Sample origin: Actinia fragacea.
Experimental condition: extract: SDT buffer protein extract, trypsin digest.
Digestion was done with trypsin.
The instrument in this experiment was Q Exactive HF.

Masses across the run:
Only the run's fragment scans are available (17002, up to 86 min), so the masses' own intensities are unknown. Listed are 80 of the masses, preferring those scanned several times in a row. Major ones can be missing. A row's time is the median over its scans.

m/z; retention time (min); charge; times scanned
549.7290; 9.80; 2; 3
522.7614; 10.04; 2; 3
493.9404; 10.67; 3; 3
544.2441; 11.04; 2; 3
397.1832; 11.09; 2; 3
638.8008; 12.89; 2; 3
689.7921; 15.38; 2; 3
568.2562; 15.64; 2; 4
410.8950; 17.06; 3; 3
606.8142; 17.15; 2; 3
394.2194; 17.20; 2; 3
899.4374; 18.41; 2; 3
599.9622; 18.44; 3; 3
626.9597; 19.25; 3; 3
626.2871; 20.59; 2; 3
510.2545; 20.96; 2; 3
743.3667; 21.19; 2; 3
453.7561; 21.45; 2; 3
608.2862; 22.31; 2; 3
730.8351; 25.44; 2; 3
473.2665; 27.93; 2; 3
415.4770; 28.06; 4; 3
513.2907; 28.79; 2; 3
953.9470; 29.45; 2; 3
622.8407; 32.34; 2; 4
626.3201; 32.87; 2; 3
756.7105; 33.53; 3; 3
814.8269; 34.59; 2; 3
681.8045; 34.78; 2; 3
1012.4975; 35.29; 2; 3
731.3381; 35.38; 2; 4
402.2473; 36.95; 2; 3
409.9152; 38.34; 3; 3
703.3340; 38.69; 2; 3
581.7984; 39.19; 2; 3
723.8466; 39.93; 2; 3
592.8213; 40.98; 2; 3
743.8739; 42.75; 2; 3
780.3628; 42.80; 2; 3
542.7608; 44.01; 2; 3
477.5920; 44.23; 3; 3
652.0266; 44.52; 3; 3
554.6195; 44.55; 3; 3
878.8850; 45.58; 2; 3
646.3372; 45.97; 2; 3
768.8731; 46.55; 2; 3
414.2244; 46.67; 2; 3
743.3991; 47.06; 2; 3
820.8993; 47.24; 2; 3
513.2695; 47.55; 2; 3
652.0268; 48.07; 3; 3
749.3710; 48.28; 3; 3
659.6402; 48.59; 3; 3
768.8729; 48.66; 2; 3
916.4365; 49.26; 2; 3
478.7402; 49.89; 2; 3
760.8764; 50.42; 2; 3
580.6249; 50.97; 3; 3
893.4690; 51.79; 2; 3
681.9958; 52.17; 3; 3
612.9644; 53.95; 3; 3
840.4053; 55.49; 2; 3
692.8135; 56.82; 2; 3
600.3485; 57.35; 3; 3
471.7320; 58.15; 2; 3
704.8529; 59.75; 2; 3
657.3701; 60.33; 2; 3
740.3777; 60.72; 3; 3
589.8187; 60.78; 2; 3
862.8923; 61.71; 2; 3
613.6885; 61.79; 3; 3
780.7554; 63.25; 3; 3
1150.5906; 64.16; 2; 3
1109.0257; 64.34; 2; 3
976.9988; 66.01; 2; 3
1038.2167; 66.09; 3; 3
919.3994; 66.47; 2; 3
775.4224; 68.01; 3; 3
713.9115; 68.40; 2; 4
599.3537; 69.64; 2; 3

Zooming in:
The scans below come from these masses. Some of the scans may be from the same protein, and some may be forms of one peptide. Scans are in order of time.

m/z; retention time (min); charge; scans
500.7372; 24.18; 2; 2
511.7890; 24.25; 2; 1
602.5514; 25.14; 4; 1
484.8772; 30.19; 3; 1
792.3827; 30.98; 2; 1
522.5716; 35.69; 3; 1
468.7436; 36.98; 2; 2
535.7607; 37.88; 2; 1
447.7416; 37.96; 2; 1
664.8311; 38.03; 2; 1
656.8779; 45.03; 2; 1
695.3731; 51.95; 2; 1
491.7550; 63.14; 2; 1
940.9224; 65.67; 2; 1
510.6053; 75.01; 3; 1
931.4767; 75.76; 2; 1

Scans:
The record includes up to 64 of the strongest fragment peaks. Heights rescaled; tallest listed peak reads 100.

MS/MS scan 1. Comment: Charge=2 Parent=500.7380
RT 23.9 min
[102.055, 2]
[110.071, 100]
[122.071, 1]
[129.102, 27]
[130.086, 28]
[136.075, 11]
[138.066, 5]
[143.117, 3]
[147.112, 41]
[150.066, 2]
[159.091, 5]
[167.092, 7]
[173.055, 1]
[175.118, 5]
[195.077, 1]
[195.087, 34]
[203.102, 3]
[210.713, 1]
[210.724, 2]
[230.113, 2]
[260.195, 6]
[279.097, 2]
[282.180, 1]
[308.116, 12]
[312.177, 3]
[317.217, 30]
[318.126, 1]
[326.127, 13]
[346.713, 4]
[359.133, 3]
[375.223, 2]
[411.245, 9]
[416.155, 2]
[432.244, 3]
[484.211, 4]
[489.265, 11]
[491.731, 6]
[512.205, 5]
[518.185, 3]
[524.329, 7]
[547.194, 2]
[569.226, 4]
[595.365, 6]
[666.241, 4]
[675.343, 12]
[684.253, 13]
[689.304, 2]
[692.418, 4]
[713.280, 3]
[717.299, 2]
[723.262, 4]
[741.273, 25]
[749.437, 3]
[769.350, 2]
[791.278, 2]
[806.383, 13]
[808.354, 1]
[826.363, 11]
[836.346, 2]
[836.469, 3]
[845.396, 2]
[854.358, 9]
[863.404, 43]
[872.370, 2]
Leading candidate: HGMWGDGLK
Reliability: secure
Source protein: Betaine--homocysteine S-methyltransferase 1-like (LOC116294619, A0A6P8HSE7, Actinia tenebrosa)
Labelled peaks: y1 147.112 | y2 260.195 | y3 317.217 | y4 432.244 | y5 489.265 | y6 675.343 | y7 806.383 | y8 863.404 | b2 195.087 | b3 326.127 | b4 512.205 | b5 569.226 | b6 684.253 | b7 741.273 | b8 854.358 | y1-H2O 129.102 | y1-NH3 130.086 | y8-H2O 845.396 | b3-H2O 308.116 | b6-H2O 666.241 | b7-H2O 723.262 | b8-H2O 836.346 | a2 167.092 | a4 484.211 | a7 713.280 | a8 826.363 | precursor-H2O++ 491.731 | int. GD 173.055 | int. MW 318.126 | int. WGD 359.133 | int. WGDG 416.155 | imm(H) 110.071 | imm(W) 159.091
Probable co-eluting peptide: QEYDESGPAIVHR (3+), giving y1 175.118 | y2 312.177 | y3 411.245 | y4 524.329 | y5 595.365 | y6 692.418 | y7 749.437 | y8 836.469

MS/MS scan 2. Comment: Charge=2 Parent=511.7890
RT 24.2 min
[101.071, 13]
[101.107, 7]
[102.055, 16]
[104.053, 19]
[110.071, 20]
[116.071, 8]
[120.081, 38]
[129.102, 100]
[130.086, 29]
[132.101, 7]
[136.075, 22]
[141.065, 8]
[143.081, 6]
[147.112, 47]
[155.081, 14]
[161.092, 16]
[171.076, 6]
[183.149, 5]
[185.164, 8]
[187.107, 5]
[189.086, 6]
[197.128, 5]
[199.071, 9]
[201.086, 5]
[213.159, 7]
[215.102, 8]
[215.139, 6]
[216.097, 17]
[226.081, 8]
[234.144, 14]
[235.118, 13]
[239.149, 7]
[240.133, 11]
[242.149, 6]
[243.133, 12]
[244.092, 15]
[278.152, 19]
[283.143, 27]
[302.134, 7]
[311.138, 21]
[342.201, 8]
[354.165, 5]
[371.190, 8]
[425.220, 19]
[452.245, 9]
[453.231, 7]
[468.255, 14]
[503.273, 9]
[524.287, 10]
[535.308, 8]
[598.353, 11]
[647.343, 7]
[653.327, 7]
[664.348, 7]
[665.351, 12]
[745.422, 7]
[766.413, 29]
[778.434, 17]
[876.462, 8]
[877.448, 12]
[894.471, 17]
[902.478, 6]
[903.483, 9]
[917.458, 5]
Leading candidate: KQLEVFMK
Reliability: secure
Source protein: Betaine--homocysteine S-methyltransferase 1-like (LOC116294619, A0A6P8HSE7, Actinia tenebrosa)
Labelled peaks: y1 147.112 | y2 278.152 | y3 425.220 | y4 524.287 | y5 653.327 | y6 766.413 | y7 894.471 | b5 598.353 | b6 745.422 | b7 876.462 | y1-H2O 129.102 | y1-NH3 130.086 | y7-NH3 877.448 | b2-H2O 239.149 | b2-NH3 240.133 | a1 101.107 | precursor-NH3++ 503.273 | int. LEV 342.201 | int. QLE 371.190 | imm(Q) 101.071 | imm(E) 102.055 | imm(M) 104.053 | imm(F) 120.081

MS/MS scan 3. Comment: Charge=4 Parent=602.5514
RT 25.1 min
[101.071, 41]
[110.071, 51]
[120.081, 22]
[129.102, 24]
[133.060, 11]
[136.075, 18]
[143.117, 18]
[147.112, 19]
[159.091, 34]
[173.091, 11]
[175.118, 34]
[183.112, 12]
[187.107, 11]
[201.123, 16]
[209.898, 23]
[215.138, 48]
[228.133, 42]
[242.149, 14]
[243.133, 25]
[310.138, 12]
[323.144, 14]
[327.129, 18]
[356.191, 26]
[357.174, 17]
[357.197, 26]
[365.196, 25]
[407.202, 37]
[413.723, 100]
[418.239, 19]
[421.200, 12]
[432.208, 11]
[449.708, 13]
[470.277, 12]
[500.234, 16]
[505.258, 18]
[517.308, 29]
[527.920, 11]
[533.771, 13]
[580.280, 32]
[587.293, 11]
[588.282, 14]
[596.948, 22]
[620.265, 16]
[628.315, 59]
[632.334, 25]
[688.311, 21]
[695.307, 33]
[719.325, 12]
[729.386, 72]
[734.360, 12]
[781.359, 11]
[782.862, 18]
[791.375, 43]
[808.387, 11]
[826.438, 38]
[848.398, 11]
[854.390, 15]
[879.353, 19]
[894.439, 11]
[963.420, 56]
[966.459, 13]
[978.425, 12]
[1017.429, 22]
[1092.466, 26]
Leading candidate: GGAHHLDLRPSNPNDPPDVTAAR
Reliability: probable
Source protein: Dipeptidyl peptidase 2-like (LOC116302681, A0A6P8ILP8, Actinia tenebrosa)
Labelled peaks: y1 175.118 | y4 418.239 | y5 517.308 | y6 632.334 | y7 729.386 | y7++ 365.196 | y8 826.438 | y8++ 413.723 | b4 323.144 | b7 688.311 | b12++ 628.315 | b15++ 791.375 | b15+++ 527.920 | y7-H2O++ 356.191 | b15-NH3++ 782.862 | int. DPP 310.138 | int. PND 327.129 | imm(H) 110.071
Probable co-eluting peptide: VFDREGHGTIDSGNFR (3+), giving y5 580.280 | y6 695.307 | y7 808.387 | y9 966.459

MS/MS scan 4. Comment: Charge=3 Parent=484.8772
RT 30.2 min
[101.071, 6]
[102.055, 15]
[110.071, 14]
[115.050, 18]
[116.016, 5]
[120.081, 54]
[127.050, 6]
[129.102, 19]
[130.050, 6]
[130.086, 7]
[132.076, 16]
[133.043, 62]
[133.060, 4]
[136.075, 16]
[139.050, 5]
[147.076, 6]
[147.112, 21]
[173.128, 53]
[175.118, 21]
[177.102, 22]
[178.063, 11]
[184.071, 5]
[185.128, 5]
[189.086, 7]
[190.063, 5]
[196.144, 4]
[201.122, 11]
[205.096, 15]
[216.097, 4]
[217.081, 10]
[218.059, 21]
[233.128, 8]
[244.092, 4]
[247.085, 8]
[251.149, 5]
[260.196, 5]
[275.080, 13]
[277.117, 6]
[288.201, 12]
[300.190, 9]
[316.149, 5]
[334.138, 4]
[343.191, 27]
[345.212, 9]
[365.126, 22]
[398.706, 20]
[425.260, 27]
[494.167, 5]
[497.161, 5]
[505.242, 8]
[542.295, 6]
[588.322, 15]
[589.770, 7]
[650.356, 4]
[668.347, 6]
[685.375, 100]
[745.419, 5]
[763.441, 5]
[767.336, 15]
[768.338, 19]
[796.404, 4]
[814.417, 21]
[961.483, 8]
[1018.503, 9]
Leading candidate: GGC(+57.02)C(+57.02)GFEPYHIR
Reliability: secure
Source protein: Betaine--homocysteine S-methyltransferase 1-like (LOC116294619, A0A6P8HSE7, Actinia tenebrosa)
Labelled peaks: y1 175.118 | y2 288.201 | y3 425.260 | y4 588.322 | y5 685.375 | y5++ 343.191 | y6 814.417 | y7 961.483 | y8 1018.503 | y9++ 589.770 | b2 115.050 | b3 275.080 | y5-NH3 668.347 | y6-H2O 796.404 | y6-H2O++ 398.706 | a3 247.085 | int. GF-CO 177.102 | int. GC(+57.02)-CO 190.063 | int. GF 205.096 | int. GC(+57.02) 218.059 | int. HI 251.149 | int. FE 277.117 | int. GFE 334.138 | int. C(+57.02)GF 365.126 | int. C(+57.02)GFE 494.167 | imm(E) 102.055 | imm(H) 110.071 | imm(F) 120.081 | imm(C(cam)) 133.043 | imm(Y) 136.075

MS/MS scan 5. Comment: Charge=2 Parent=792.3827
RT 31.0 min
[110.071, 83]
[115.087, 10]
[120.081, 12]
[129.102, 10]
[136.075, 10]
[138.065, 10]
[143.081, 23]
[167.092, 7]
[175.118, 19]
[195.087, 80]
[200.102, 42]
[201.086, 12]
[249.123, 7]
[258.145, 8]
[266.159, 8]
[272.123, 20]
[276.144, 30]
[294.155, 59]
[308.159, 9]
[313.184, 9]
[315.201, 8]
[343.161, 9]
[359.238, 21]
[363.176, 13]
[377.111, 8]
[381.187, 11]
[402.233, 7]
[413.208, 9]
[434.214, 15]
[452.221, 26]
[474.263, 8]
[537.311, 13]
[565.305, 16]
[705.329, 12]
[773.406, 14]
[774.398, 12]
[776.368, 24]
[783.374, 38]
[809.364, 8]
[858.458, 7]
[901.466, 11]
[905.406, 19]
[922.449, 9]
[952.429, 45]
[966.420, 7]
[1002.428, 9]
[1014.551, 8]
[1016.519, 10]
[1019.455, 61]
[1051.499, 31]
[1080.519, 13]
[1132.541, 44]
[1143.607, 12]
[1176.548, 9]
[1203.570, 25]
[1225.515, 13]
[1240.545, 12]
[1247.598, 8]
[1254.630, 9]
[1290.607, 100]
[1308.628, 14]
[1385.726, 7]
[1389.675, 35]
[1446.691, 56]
Leading candidate: HGVSAINEAAC(+57.02)DIAR
Reliability: secure
Source protein: Betaine--homocysteine S-methyltransferase 1-like (LOC116294619, A0A6P8HSE7, Actinia tenebrosa)
Labelled peaks: y1 175.118 | y3 359.238 | y4 474.263 | y6 705.329 | y7 776.368 | y8 905.406 | y9 1019.455 | y10 1132.541 | y11 1203.570 | y12 1290.607 | y13 1389.675 | y14 1446.691 | b2 195.087 | b3 294.155 | b4 381.187 | b5 452.221 | b6 565.305 | b12 1225.515 | y9-NH3 1002.428 | b3-H2O 276.144 | b4-H2O 363.176 | b5-H2O 434.214 | a2 167.092 | a3 266.159 | a6 537.311 | precursor-H2O++ 783.374 | int. AA-CO 115.087 | int. AA 143.081 | int. EA 201.086 | int. VSA 258.145 | int. EAA 272.123 | imm(H) 110.071

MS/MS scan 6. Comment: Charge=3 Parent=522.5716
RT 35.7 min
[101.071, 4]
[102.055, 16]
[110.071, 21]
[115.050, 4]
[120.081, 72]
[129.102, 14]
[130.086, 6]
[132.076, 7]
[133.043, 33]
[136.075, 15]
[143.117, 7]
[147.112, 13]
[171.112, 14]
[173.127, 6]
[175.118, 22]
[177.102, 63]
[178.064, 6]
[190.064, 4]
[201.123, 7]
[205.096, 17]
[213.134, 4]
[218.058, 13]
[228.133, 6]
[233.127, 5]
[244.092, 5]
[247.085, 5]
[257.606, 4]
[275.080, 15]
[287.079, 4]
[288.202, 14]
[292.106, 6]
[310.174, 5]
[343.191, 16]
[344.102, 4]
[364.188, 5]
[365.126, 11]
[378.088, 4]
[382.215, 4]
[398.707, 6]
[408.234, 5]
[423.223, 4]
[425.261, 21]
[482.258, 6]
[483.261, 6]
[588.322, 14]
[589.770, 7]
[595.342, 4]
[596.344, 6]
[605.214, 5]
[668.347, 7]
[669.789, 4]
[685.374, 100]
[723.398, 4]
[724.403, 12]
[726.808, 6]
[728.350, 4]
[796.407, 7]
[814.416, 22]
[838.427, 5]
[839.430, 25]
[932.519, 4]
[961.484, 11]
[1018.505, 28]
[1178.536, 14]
Compared with scan 4, the neutral mass is about 113.08 Da heavier. Recurring here: scan 4's y3, y4, y5, y5++, y6, y7, y8 and y9++. Shifted by that mass: scan 4's b2 to 228.133 (b3 here).
Leading candidate: IGGC(+57.02)C(+57.02)GFEPYHIR
Reliability: secure
Source protein: Betaine--homocysteine S-methyltransferase 1-like (LOC116294619, A0A6P8HSE7, Actinia tenebrosa)
Labelled peaks: y1 175.118 | y2 288.202 | y3 425.261 | y3++ 213.134 | y4 588.322 | y5 685.374 | y5++ 343.191 | y6 814.416 | y7 961.484 | y8 1018.505 | y9 1178.536 | y9++ 589.770 | y10++ 669.789 | y12++ 726.808 | b2 171.112 | b3 228.133 | b6 605.214 | y3-NH3 408.234 | y5-NH3 668.347 | y6-H2O 796.407 | y6-H2O++ 398.707 | a2 143.117 | int. GG 115.050 | int. GF-CO 177.102 | int. GC(+57.02)-CO 190.064 | int. GF 205.096 | int. GC(+57.02) 218.058 | int. GGC(+57.02) 275.080 | int. C(+57.02)GF 365.126 | int. GC(+57.02)C(+57.02) 378.088 | imm(E) 102.055 | imm(H) 110.071 | imm(F) 120.081 | imm(C(cam)) 133.043 | imm(Y) 136.075

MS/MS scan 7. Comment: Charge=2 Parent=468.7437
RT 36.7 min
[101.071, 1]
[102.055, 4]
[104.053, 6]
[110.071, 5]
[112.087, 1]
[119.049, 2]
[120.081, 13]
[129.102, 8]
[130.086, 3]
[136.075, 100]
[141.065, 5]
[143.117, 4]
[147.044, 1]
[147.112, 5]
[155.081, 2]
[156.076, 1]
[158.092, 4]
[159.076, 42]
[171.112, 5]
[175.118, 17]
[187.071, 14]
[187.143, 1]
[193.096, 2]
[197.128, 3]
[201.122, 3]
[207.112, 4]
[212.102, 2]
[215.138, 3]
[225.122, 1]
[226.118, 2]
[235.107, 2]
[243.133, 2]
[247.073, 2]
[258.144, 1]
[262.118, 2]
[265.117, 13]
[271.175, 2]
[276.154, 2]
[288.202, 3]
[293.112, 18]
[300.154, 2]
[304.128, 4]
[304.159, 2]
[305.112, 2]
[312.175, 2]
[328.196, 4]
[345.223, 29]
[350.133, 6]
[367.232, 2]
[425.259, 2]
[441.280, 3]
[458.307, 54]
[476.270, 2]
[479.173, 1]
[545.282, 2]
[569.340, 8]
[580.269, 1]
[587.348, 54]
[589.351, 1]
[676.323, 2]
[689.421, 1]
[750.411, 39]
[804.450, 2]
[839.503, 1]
Leading candidate: DAYEIGIR
Reliability: secure
Source protein: Betaine--homocysteine S-methyltransferase 1-like (LOC116294619, A0A6P8HSE7, Actinia tenebrosa)
Labelled peaks: y1 175.118 | y2 288.202 | y3 345.223 | y4 458.307 | y5 587.348 | y6 750.411 | b2 187.071 | b3 350.133 | b4 479.173 | y1-NH3 158.092 | y2-NH3 271.175 | y3-NH3 328.196 | y4-NH3 441.280 | y5-H2O 569.340 | a2 159.076 | int. IG-CO 143.117 | int. IG 171.112 | int. AY-CO 207.112 | int. EI-CO 215.138 | int. EI-H2O 225.122 | int. AY 235.107 | int. EI 243.133 | int. YE-CO 265.117 | int. YE 293.112 | int. EIG 300.154 | imm(E) 102.055 | imm(R-NH3) 112.087 | imm(Y) 136.075

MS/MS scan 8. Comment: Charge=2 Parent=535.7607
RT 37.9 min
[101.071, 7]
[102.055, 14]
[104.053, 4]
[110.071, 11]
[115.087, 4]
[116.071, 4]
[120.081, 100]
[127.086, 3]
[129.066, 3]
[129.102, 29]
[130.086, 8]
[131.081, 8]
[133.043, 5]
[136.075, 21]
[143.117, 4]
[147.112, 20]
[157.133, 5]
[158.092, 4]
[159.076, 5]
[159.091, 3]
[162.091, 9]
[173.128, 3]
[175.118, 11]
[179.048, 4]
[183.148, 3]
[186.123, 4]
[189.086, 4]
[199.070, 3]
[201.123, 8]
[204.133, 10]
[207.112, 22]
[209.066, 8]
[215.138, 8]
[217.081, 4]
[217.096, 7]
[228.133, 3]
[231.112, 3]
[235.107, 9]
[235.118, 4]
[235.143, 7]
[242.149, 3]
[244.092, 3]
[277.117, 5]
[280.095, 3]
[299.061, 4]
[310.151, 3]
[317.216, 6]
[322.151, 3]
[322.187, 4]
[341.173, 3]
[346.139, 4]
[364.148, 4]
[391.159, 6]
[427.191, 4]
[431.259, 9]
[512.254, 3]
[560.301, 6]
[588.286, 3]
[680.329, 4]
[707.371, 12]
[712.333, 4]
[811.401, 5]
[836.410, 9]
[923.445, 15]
Leading candidate: not identified

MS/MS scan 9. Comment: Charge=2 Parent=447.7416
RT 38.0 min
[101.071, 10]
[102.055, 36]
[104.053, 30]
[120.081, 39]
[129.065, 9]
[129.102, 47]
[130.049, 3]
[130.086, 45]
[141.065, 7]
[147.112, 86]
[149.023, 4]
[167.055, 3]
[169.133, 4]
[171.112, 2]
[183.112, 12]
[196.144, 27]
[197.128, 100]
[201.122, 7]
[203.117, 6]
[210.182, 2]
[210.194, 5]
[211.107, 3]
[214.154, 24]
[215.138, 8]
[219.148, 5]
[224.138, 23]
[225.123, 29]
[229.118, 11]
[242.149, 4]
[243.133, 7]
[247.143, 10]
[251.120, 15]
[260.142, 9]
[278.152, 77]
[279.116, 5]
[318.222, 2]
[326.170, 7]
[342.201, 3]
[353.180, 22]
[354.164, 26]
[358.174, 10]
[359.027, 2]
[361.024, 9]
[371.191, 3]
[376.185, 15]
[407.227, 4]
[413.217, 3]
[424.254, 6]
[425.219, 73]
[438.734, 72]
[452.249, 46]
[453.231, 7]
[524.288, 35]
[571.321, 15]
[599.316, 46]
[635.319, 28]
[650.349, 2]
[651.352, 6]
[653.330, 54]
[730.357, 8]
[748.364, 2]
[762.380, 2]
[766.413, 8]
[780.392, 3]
Compared with scan 2, this peptide measures about 128.09 Da lighter. The peaks in common include that scan's y1, y2, y3, y4, y5 and y6. Shifted by that mass: scan 2's b7 to 748.364 (b6 here).
Leading candidate: QLEVFMK
Reliability: secure
Source protein: Betaine--homocysteine S-methyltransferase 1-like (LOC116294619, A0A6P8HSE7, Actinia tenebrosa)
Labelled peaks: y1 147.112 | y2 278.152 | y3 425.219 | y4 524.288 | y5 653.330 | y6 766.413 | b2 242.149 | b3 371.191 | b6 748.364 | y1-H2O 129.102 | y1-NH3 130.086 | y2-H2O 260.142 | y5-H2O 635.319 | b2-H2O 224.138 | b2-NH3 225.123 | b3-H2O 353.180 | b3-NH3 354.164 | b4-H2O 452.249 | b4-NH3 453.231 | b5-H2O 599.316 | b6-H2O 730.357 | a1 101.071 | a2 214.154 | precursor-H2O++ 438.734 | int. EV-CO 201.122 | int. EV-H2O 211.107 | int. LE-CO 215.138 | int. VF-CO 219.148 | int. EV 229.118 | int. LE 243.133 | int. VF 247.143 | int. FM-CO 251.120 | int. FM 279.116 | int. LEV 342.201 | int. EVF-H2O 358.174 | int. EVF 376.185 | imm(E) 102.055 | imm(M) 104.053 | imm(F) 120.081

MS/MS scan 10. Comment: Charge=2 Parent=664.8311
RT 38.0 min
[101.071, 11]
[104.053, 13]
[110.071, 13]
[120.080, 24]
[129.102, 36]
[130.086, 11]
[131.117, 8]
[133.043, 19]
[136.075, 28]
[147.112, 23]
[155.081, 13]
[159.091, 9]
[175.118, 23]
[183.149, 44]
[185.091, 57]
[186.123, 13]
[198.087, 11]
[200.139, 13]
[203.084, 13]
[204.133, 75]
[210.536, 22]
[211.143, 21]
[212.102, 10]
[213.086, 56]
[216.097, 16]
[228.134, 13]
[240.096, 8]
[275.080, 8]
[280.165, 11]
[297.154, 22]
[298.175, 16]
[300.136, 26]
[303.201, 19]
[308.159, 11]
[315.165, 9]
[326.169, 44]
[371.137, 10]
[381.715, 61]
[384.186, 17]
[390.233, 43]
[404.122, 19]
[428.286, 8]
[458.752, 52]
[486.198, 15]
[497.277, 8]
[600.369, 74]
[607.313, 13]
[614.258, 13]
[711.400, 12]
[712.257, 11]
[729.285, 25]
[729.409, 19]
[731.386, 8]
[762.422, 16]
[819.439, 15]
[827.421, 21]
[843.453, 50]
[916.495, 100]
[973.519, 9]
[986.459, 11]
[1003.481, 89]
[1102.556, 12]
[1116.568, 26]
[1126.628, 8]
Leading candidate: DPLC(+57.02)NEPISVGK
Reliability: secure
Source protein: Transport and Golgi organization protein 1 homolog isoform X1 (LOC116299628, A0A6P8I807, Actinia tenebrosa)
Labelled peaks: y1 147.112 | y2 204.133 | y3 303.201 | y4 390.233 | y6 600.369 | y7 729.409 | y8 843.453 | y9 1003.481 | y10 1116.568 | y11++ 607.313 | b2 213.086 | b3 326.169 | b4 486.198 | b6 729.285 | y1-H2O 129.102 | y1-NH3 130.086 | y2-H2O 186.123 | y7-H2O 711.400 | y9-NH3 986.459 | b3-H2O 308.159 | b6-NH3 712.257 | a2 185.091 | a3 298.175 | int. PL-CO 183.149 | int. PL 211.143 | int. C(+57.02)N 275.080 | int. C(+57.02)NE 404.122 | int. PLC(+57.02)NE 614.258 | imm(C(cam)) 133.043

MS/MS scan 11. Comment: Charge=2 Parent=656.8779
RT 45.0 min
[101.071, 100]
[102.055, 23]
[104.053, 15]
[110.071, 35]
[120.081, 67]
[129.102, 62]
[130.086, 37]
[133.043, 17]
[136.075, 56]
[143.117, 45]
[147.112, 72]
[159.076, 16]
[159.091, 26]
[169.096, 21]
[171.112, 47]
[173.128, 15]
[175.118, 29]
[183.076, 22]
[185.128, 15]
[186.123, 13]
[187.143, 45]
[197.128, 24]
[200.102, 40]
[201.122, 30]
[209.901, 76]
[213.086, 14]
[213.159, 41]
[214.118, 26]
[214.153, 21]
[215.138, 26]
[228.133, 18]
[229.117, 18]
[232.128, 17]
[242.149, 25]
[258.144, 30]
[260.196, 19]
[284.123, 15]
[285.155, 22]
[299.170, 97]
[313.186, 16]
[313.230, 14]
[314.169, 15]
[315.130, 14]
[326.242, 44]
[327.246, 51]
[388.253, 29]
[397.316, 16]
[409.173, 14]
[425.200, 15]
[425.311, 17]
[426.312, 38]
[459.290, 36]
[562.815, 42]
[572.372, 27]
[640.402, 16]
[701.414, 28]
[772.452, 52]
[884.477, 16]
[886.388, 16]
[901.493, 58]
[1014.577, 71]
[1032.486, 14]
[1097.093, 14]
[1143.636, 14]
Leading candidate: VAQLEAELALQK
Reliability: secure
Source protein: Pre-mRNA-splicing regulator WTAP-like (LOC116295831, A0A6P8HW96, Actinia tenebrosa)
Labelled peaks: y1 147.112 | y3 388.253 | y4 459.290 | y5 572.372 | y6 701.414 | y7 772.452 | y8 901.493 | y9 1014.577 | b2 171.112 | b3 299.170 | y1-H2O 129.102 | y1-NH3 130.086 | y2-NH3 258.144 | y10-H2O++ 562.815 | a2 143.117 | int. AQL 313.186 | int. LEA 314.169 | imm(Q) 101.071 | imm(E) 102.055

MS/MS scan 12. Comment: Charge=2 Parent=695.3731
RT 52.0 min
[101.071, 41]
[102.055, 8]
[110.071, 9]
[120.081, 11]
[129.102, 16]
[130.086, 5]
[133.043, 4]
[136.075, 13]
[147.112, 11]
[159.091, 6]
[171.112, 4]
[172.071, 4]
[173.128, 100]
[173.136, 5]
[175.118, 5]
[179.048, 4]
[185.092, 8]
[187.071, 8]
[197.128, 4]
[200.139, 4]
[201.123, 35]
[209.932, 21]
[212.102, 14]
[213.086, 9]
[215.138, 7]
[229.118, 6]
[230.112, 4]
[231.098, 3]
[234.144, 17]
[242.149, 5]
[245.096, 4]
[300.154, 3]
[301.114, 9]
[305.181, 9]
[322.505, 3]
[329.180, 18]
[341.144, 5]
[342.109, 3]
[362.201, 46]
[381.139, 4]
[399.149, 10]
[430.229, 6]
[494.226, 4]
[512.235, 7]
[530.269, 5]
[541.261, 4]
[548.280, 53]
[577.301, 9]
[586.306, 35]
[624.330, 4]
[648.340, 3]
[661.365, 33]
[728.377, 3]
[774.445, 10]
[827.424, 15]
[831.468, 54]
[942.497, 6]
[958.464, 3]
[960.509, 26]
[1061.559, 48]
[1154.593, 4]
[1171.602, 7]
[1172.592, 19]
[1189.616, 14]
Leading candidate: SIQTEGLLWGASK
Reliability: secure
Source protein: Elongation factor 1-delta-like isoform X1 (LOC116290423, A0A6P8HL25, Actinia tenebrosa)
Labelled peaks: y1 147.112 | y2 234.144 | y3 305.181 | y4 362.201 | y5 548.280 | y6 661.365 | y7 774.445 | y8 831.468 | y9 960.509 | y10 1061.559 | y11 1189.616 | b2 201.123 | b3 329.180 | b4 430.229 | y1-H2O 129.102 | y1-NH3 130.086 | y5-H2O 530.269 | y9-H2O 942.497 | y11-H2O 1171.602 | y11-NH3 1172.592 | y11-H2O++ 586.306 | b5-H2O 541.261 | a2 173.128 | int. GL 171.112 | int. EG 187.071 | int. QT-H2O 212.102 | int. TE-H2O 213.086 | int. QT 230.112 | int. TE 231.098 | int. IQ 242.149 | int. EGL 300.154 | imm(Q) 101.071 | imm(E) 102.055 | imm(W) 159.091

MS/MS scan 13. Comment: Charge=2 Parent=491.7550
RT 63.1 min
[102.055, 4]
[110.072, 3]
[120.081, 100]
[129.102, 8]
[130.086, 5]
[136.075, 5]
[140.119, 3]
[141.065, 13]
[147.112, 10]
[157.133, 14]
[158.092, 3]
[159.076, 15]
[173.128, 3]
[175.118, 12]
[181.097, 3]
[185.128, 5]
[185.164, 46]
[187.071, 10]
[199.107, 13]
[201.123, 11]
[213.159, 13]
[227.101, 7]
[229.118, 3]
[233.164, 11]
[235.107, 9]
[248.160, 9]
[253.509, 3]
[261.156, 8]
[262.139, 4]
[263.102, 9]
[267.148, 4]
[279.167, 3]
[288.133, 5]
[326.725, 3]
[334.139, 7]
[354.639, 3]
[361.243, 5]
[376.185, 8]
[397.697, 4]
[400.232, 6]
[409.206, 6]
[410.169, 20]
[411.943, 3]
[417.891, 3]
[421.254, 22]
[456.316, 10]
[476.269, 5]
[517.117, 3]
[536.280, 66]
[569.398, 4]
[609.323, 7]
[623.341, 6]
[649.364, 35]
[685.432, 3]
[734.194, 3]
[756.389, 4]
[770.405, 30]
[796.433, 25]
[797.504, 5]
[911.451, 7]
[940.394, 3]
Leading candidate: ADFIC(+57.02)KTK
Reliability: secure
Source protein: ATP-citrate synthase (LOC116302957, A0A6P8IMK3, Actinia tenebrosa)
Labelled peaks: y1 147.112 | y2 248.160 | y4 536.280 | y5 649.364 | y6 796.433 | y7 911.451 | b2 187.071 | b3 334.139 | y1-H2O 129.102 | y1-NH3 130.086 | a2 159.076 | int. FI-CO 233.164 | int. DF-CO 235.107 | int. FI 261.156 | int. DF 263.102 | int. DFI 376.185 | imm(F) 120.081

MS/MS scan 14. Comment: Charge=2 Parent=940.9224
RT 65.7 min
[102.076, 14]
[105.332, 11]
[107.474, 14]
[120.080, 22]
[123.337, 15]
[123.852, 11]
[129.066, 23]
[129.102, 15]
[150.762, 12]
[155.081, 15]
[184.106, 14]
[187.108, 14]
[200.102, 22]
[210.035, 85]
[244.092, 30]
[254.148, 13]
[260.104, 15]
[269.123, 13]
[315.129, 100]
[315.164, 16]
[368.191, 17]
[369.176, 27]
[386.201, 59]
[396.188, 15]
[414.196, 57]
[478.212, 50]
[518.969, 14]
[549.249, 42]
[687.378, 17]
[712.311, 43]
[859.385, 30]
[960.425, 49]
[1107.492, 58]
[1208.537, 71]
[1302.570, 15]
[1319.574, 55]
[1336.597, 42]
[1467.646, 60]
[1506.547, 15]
Leading candidate: AGADVMQTFTFYASEDK
Reliability: secure
Source protein: Betaine--homocysteine S-methyltransferase 1-like (LOC116294619, A0A6P8HSE7, Actinia tenebrosa)
Labelled peaks: y4 478.212 | y5 549.249 | y6 712.311 | y7 859.385 | y8 960.425 | y9 1107.492 | y10 1208.537 | y11 1336.597 | y12 1467.646 | b2 129.066 | b3 200.102 | b4 315.129 | b5 414.196 | y1-H2O 129.102 | y11-NH3 1319.574 | b5-H2O 396.188 | a5 386.201 | int. GAD 244.092 | int. MQ 260.104 | imm(F) 120.080

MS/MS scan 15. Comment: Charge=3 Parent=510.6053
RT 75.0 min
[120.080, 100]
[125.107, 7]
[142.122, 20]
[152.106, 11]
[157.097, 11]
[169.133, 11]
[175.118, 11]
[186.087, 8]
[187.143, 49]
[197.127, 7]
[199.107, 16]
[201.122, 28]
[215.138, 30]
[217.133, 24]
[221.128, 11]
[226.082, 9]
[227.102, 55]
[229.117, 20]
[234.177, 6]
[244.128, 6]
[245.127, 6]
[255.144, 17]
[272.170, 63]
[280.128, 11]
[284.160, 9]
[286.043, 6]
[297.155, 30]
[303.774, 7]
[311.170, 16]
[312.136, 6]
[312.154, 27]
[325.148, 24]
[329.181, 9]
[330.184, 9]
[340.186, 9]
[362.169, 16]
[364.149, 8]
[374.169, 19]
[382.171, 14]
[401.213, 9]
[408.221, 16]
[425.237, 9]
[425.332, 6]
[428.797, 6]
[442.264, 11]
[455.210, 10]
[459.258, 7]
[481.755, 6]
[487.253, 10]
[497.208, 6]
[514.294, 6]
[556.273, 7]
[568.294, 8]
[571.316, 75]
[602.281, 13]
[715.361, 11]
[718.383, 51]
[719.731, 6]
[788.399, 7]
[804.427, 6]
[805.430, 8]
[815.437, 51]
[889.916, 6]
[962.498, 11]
Leading candidate: IDLPEFPFGLEPR
Reliability: secure
Source protein: Betaine--homocysteine S-methyltransferase 1-like (LOC116294619, A0A6P8HSE7, Actinia tenebrosa)
Labelled peaks: y1 175.118 | y2 272.170 | y3 401.213 | y4 514.294 | y5 571.316 | y6 718.383 | y7 815.437 | y7++ 408.221 | y8 962.498 | y8++ 481.755 | b2 229.117 | b5 568.294 | b6 715.361 | y2-NH3 255.144 | a2 201.122 | int. PE-CO 199.107 | int. FP-CO 217.133 | int. PE 227.102 | int. FP 245.127 | int. LPE 340.186 | int. PEF 374.169 | int. DLPE 455.210 | int. LPEF 487.253 | imm(F) 120.080

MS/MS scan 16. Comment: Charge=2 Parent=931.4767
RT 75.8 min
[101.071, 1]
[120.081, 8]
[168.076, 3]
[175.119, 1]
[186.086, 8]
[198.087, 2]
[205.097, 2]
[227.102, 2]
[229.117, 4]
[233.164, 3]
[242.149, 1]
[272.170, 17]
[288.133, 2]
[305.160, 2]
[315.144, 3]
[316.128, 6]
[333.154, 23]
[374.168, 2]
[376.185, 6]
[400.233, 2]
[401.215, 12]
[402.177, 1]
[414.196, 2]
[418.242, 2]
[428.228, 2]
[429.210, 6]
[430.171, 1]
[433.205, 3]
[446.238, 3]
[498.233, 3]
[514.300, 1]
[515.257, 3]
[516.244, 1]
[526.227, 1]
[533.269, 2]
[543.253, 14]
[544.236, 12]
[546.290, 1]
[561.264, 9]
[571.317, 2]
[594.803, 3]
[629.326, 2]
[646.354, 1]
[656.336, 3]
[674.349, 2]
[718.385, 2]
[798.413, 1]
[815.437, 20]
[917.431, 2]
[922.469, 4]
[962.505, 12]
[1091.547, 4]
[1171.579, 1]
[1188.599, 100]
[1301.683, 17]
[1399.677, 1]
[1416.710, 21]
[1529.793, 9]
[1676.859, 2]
Against scan 15, the neutral mass is about 332.14 Da heavier. Recurring here: scan 15's y1, y2, y3, y4, y5, y6, y7 and y8. Moved by the same mass: scan 15's b2 to 561.264 (b5 here).
Leading candidate: QGFIDLPEFPFGLEPR
Reliability: secure
Source protein: Betaine--homocysteine S-methyltransferase 1-like (LOC116294619, A0A6P8HSE7, Actinia tenebrosa)
Labelled peaks: y1 175.119 | y2 272.170 | y3 401.215 | y4 514.300 | y5 571.317 | y6 718.385 | y7 815.437 | y8 962.505 | y9 1091.547 | y10 1188.599 | y10++ 594.803 | y11 1301.683 | y12 1416.710 | y13 1529.793 | y14 1676.859 | b2 186.086 | b3 333.154 | b4 446.238 | b5 561.264 | b6 674.349 | y7-NH3 798.413 | y10-NH3 1171.579 | y12-NH3 1399.677 | b2-H2O 168.076 | b3-H2O 315.144 | b3-NH3 316.128 | b4-H2O 428.228 | b4-NH3 429.210 | b5-H2O 543.253 | b5-NH3 544.236 | b6-H2O 656.336 | a1 101.071 | a3 305.160 | a4 418.242 | a5 533.269 | a6 646.354 | precursor-H2O++ 922.469 | int. GF 205.097 | int. PE 227.102 | int. ID 229.117 | int. PEF 374.168 | int. FID 376.185 | int. GFID 433.205 | imm(F) 120.081

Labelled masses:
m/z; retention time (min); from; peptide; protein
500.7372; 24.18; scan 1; HGMWGDGLK; Betaine--homocysteine S-methyltransferase 1-like (A0A6P8HSE7)
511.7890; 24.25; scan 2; KQLEVFMK; Betaine--homocysteine S-methyltransferase 1-like (A0A6P8HSE7)
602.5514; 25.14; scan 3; GGAHHLDLRPSNPNDPPDVTAAR; Dipeptidyl peptidase 2-like (A0A6P8ILP8)
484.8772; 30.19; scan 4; GGC(+57.02)C(+57.02)GFEPYHIR; Betaine--homocysteine S-methyltransferase 1-like (A0A6P8HSE7)
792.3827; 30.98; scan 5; HGVSAINEAAC(+57.02)DIAR; Betaine--homocysteine S-methyltransferase 1-like (A0A6P8HSE7)
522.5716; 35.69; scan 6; IGGC(+57.02)C(+57.02)GFEPYHIR; Betaine--homocysteine S-methyltransferase 1-like (A0A6P8HSE7)
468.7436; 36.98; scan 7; DAYEIGIR; Betaine--homocysteine S-methyltransferase 1-like (A0A6P8HSE7)
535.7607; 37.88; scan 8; unknown; -
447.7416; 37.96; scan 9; QLEVFMK; Betaine--homocysteine S-methyltransferase 1-like (A0A6P8HSE7)
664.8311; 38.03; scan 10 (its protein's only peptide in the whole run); DPLC(+57.02)NEPISVGK; Transport and Golgi organization protein 1 homolog isoform X1 (A0A6P8I807) (rests on one peptide)
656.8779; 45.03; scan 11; VAQLEAELALQK; Pre-mRNA-splicing regulator WTAP-like (A0A6P8HW96)
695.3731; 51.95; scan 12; SIQTEGLLWGASK; Elongation factor 1-delta-like isoform X1 (A0A6P8HL25)
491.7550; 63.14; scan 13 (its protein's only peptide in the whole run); ADFIC(+57.02)KTK; ATP-citrate synthase (A0A6P8IMK3) (rests on one peptide)
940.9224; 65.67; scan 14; AGADVMQTFTFYASEDK; Betaine--homocysteine S-methyltransferase 1-like (A0A6P8HSE7)
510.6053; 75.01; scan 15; IDLPEFPFGLEPR; Betaine--homocysteine S-methyltransferase 1-like (A0A6P8HSE7)
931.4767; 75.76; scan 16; QGFIDLPEFPFGLEPR; Betaine--homocysteine S-methyltransferase 1-like (A0A6P8HSE7)

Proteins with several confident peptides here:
- Scans 1, 2, 4, 5, 6, 7, 9, 14, 15 and 16: 10 peptides of Betaine--homocysteine S-methyltransferase 1-like (LOC116294619, A0A6P8HSE7, Actinia tenebrosa). These scans cover residues 60-76, 88-102, 137-144, 253-268, 281-288, 290-302 and 322-330 of its 404 residues.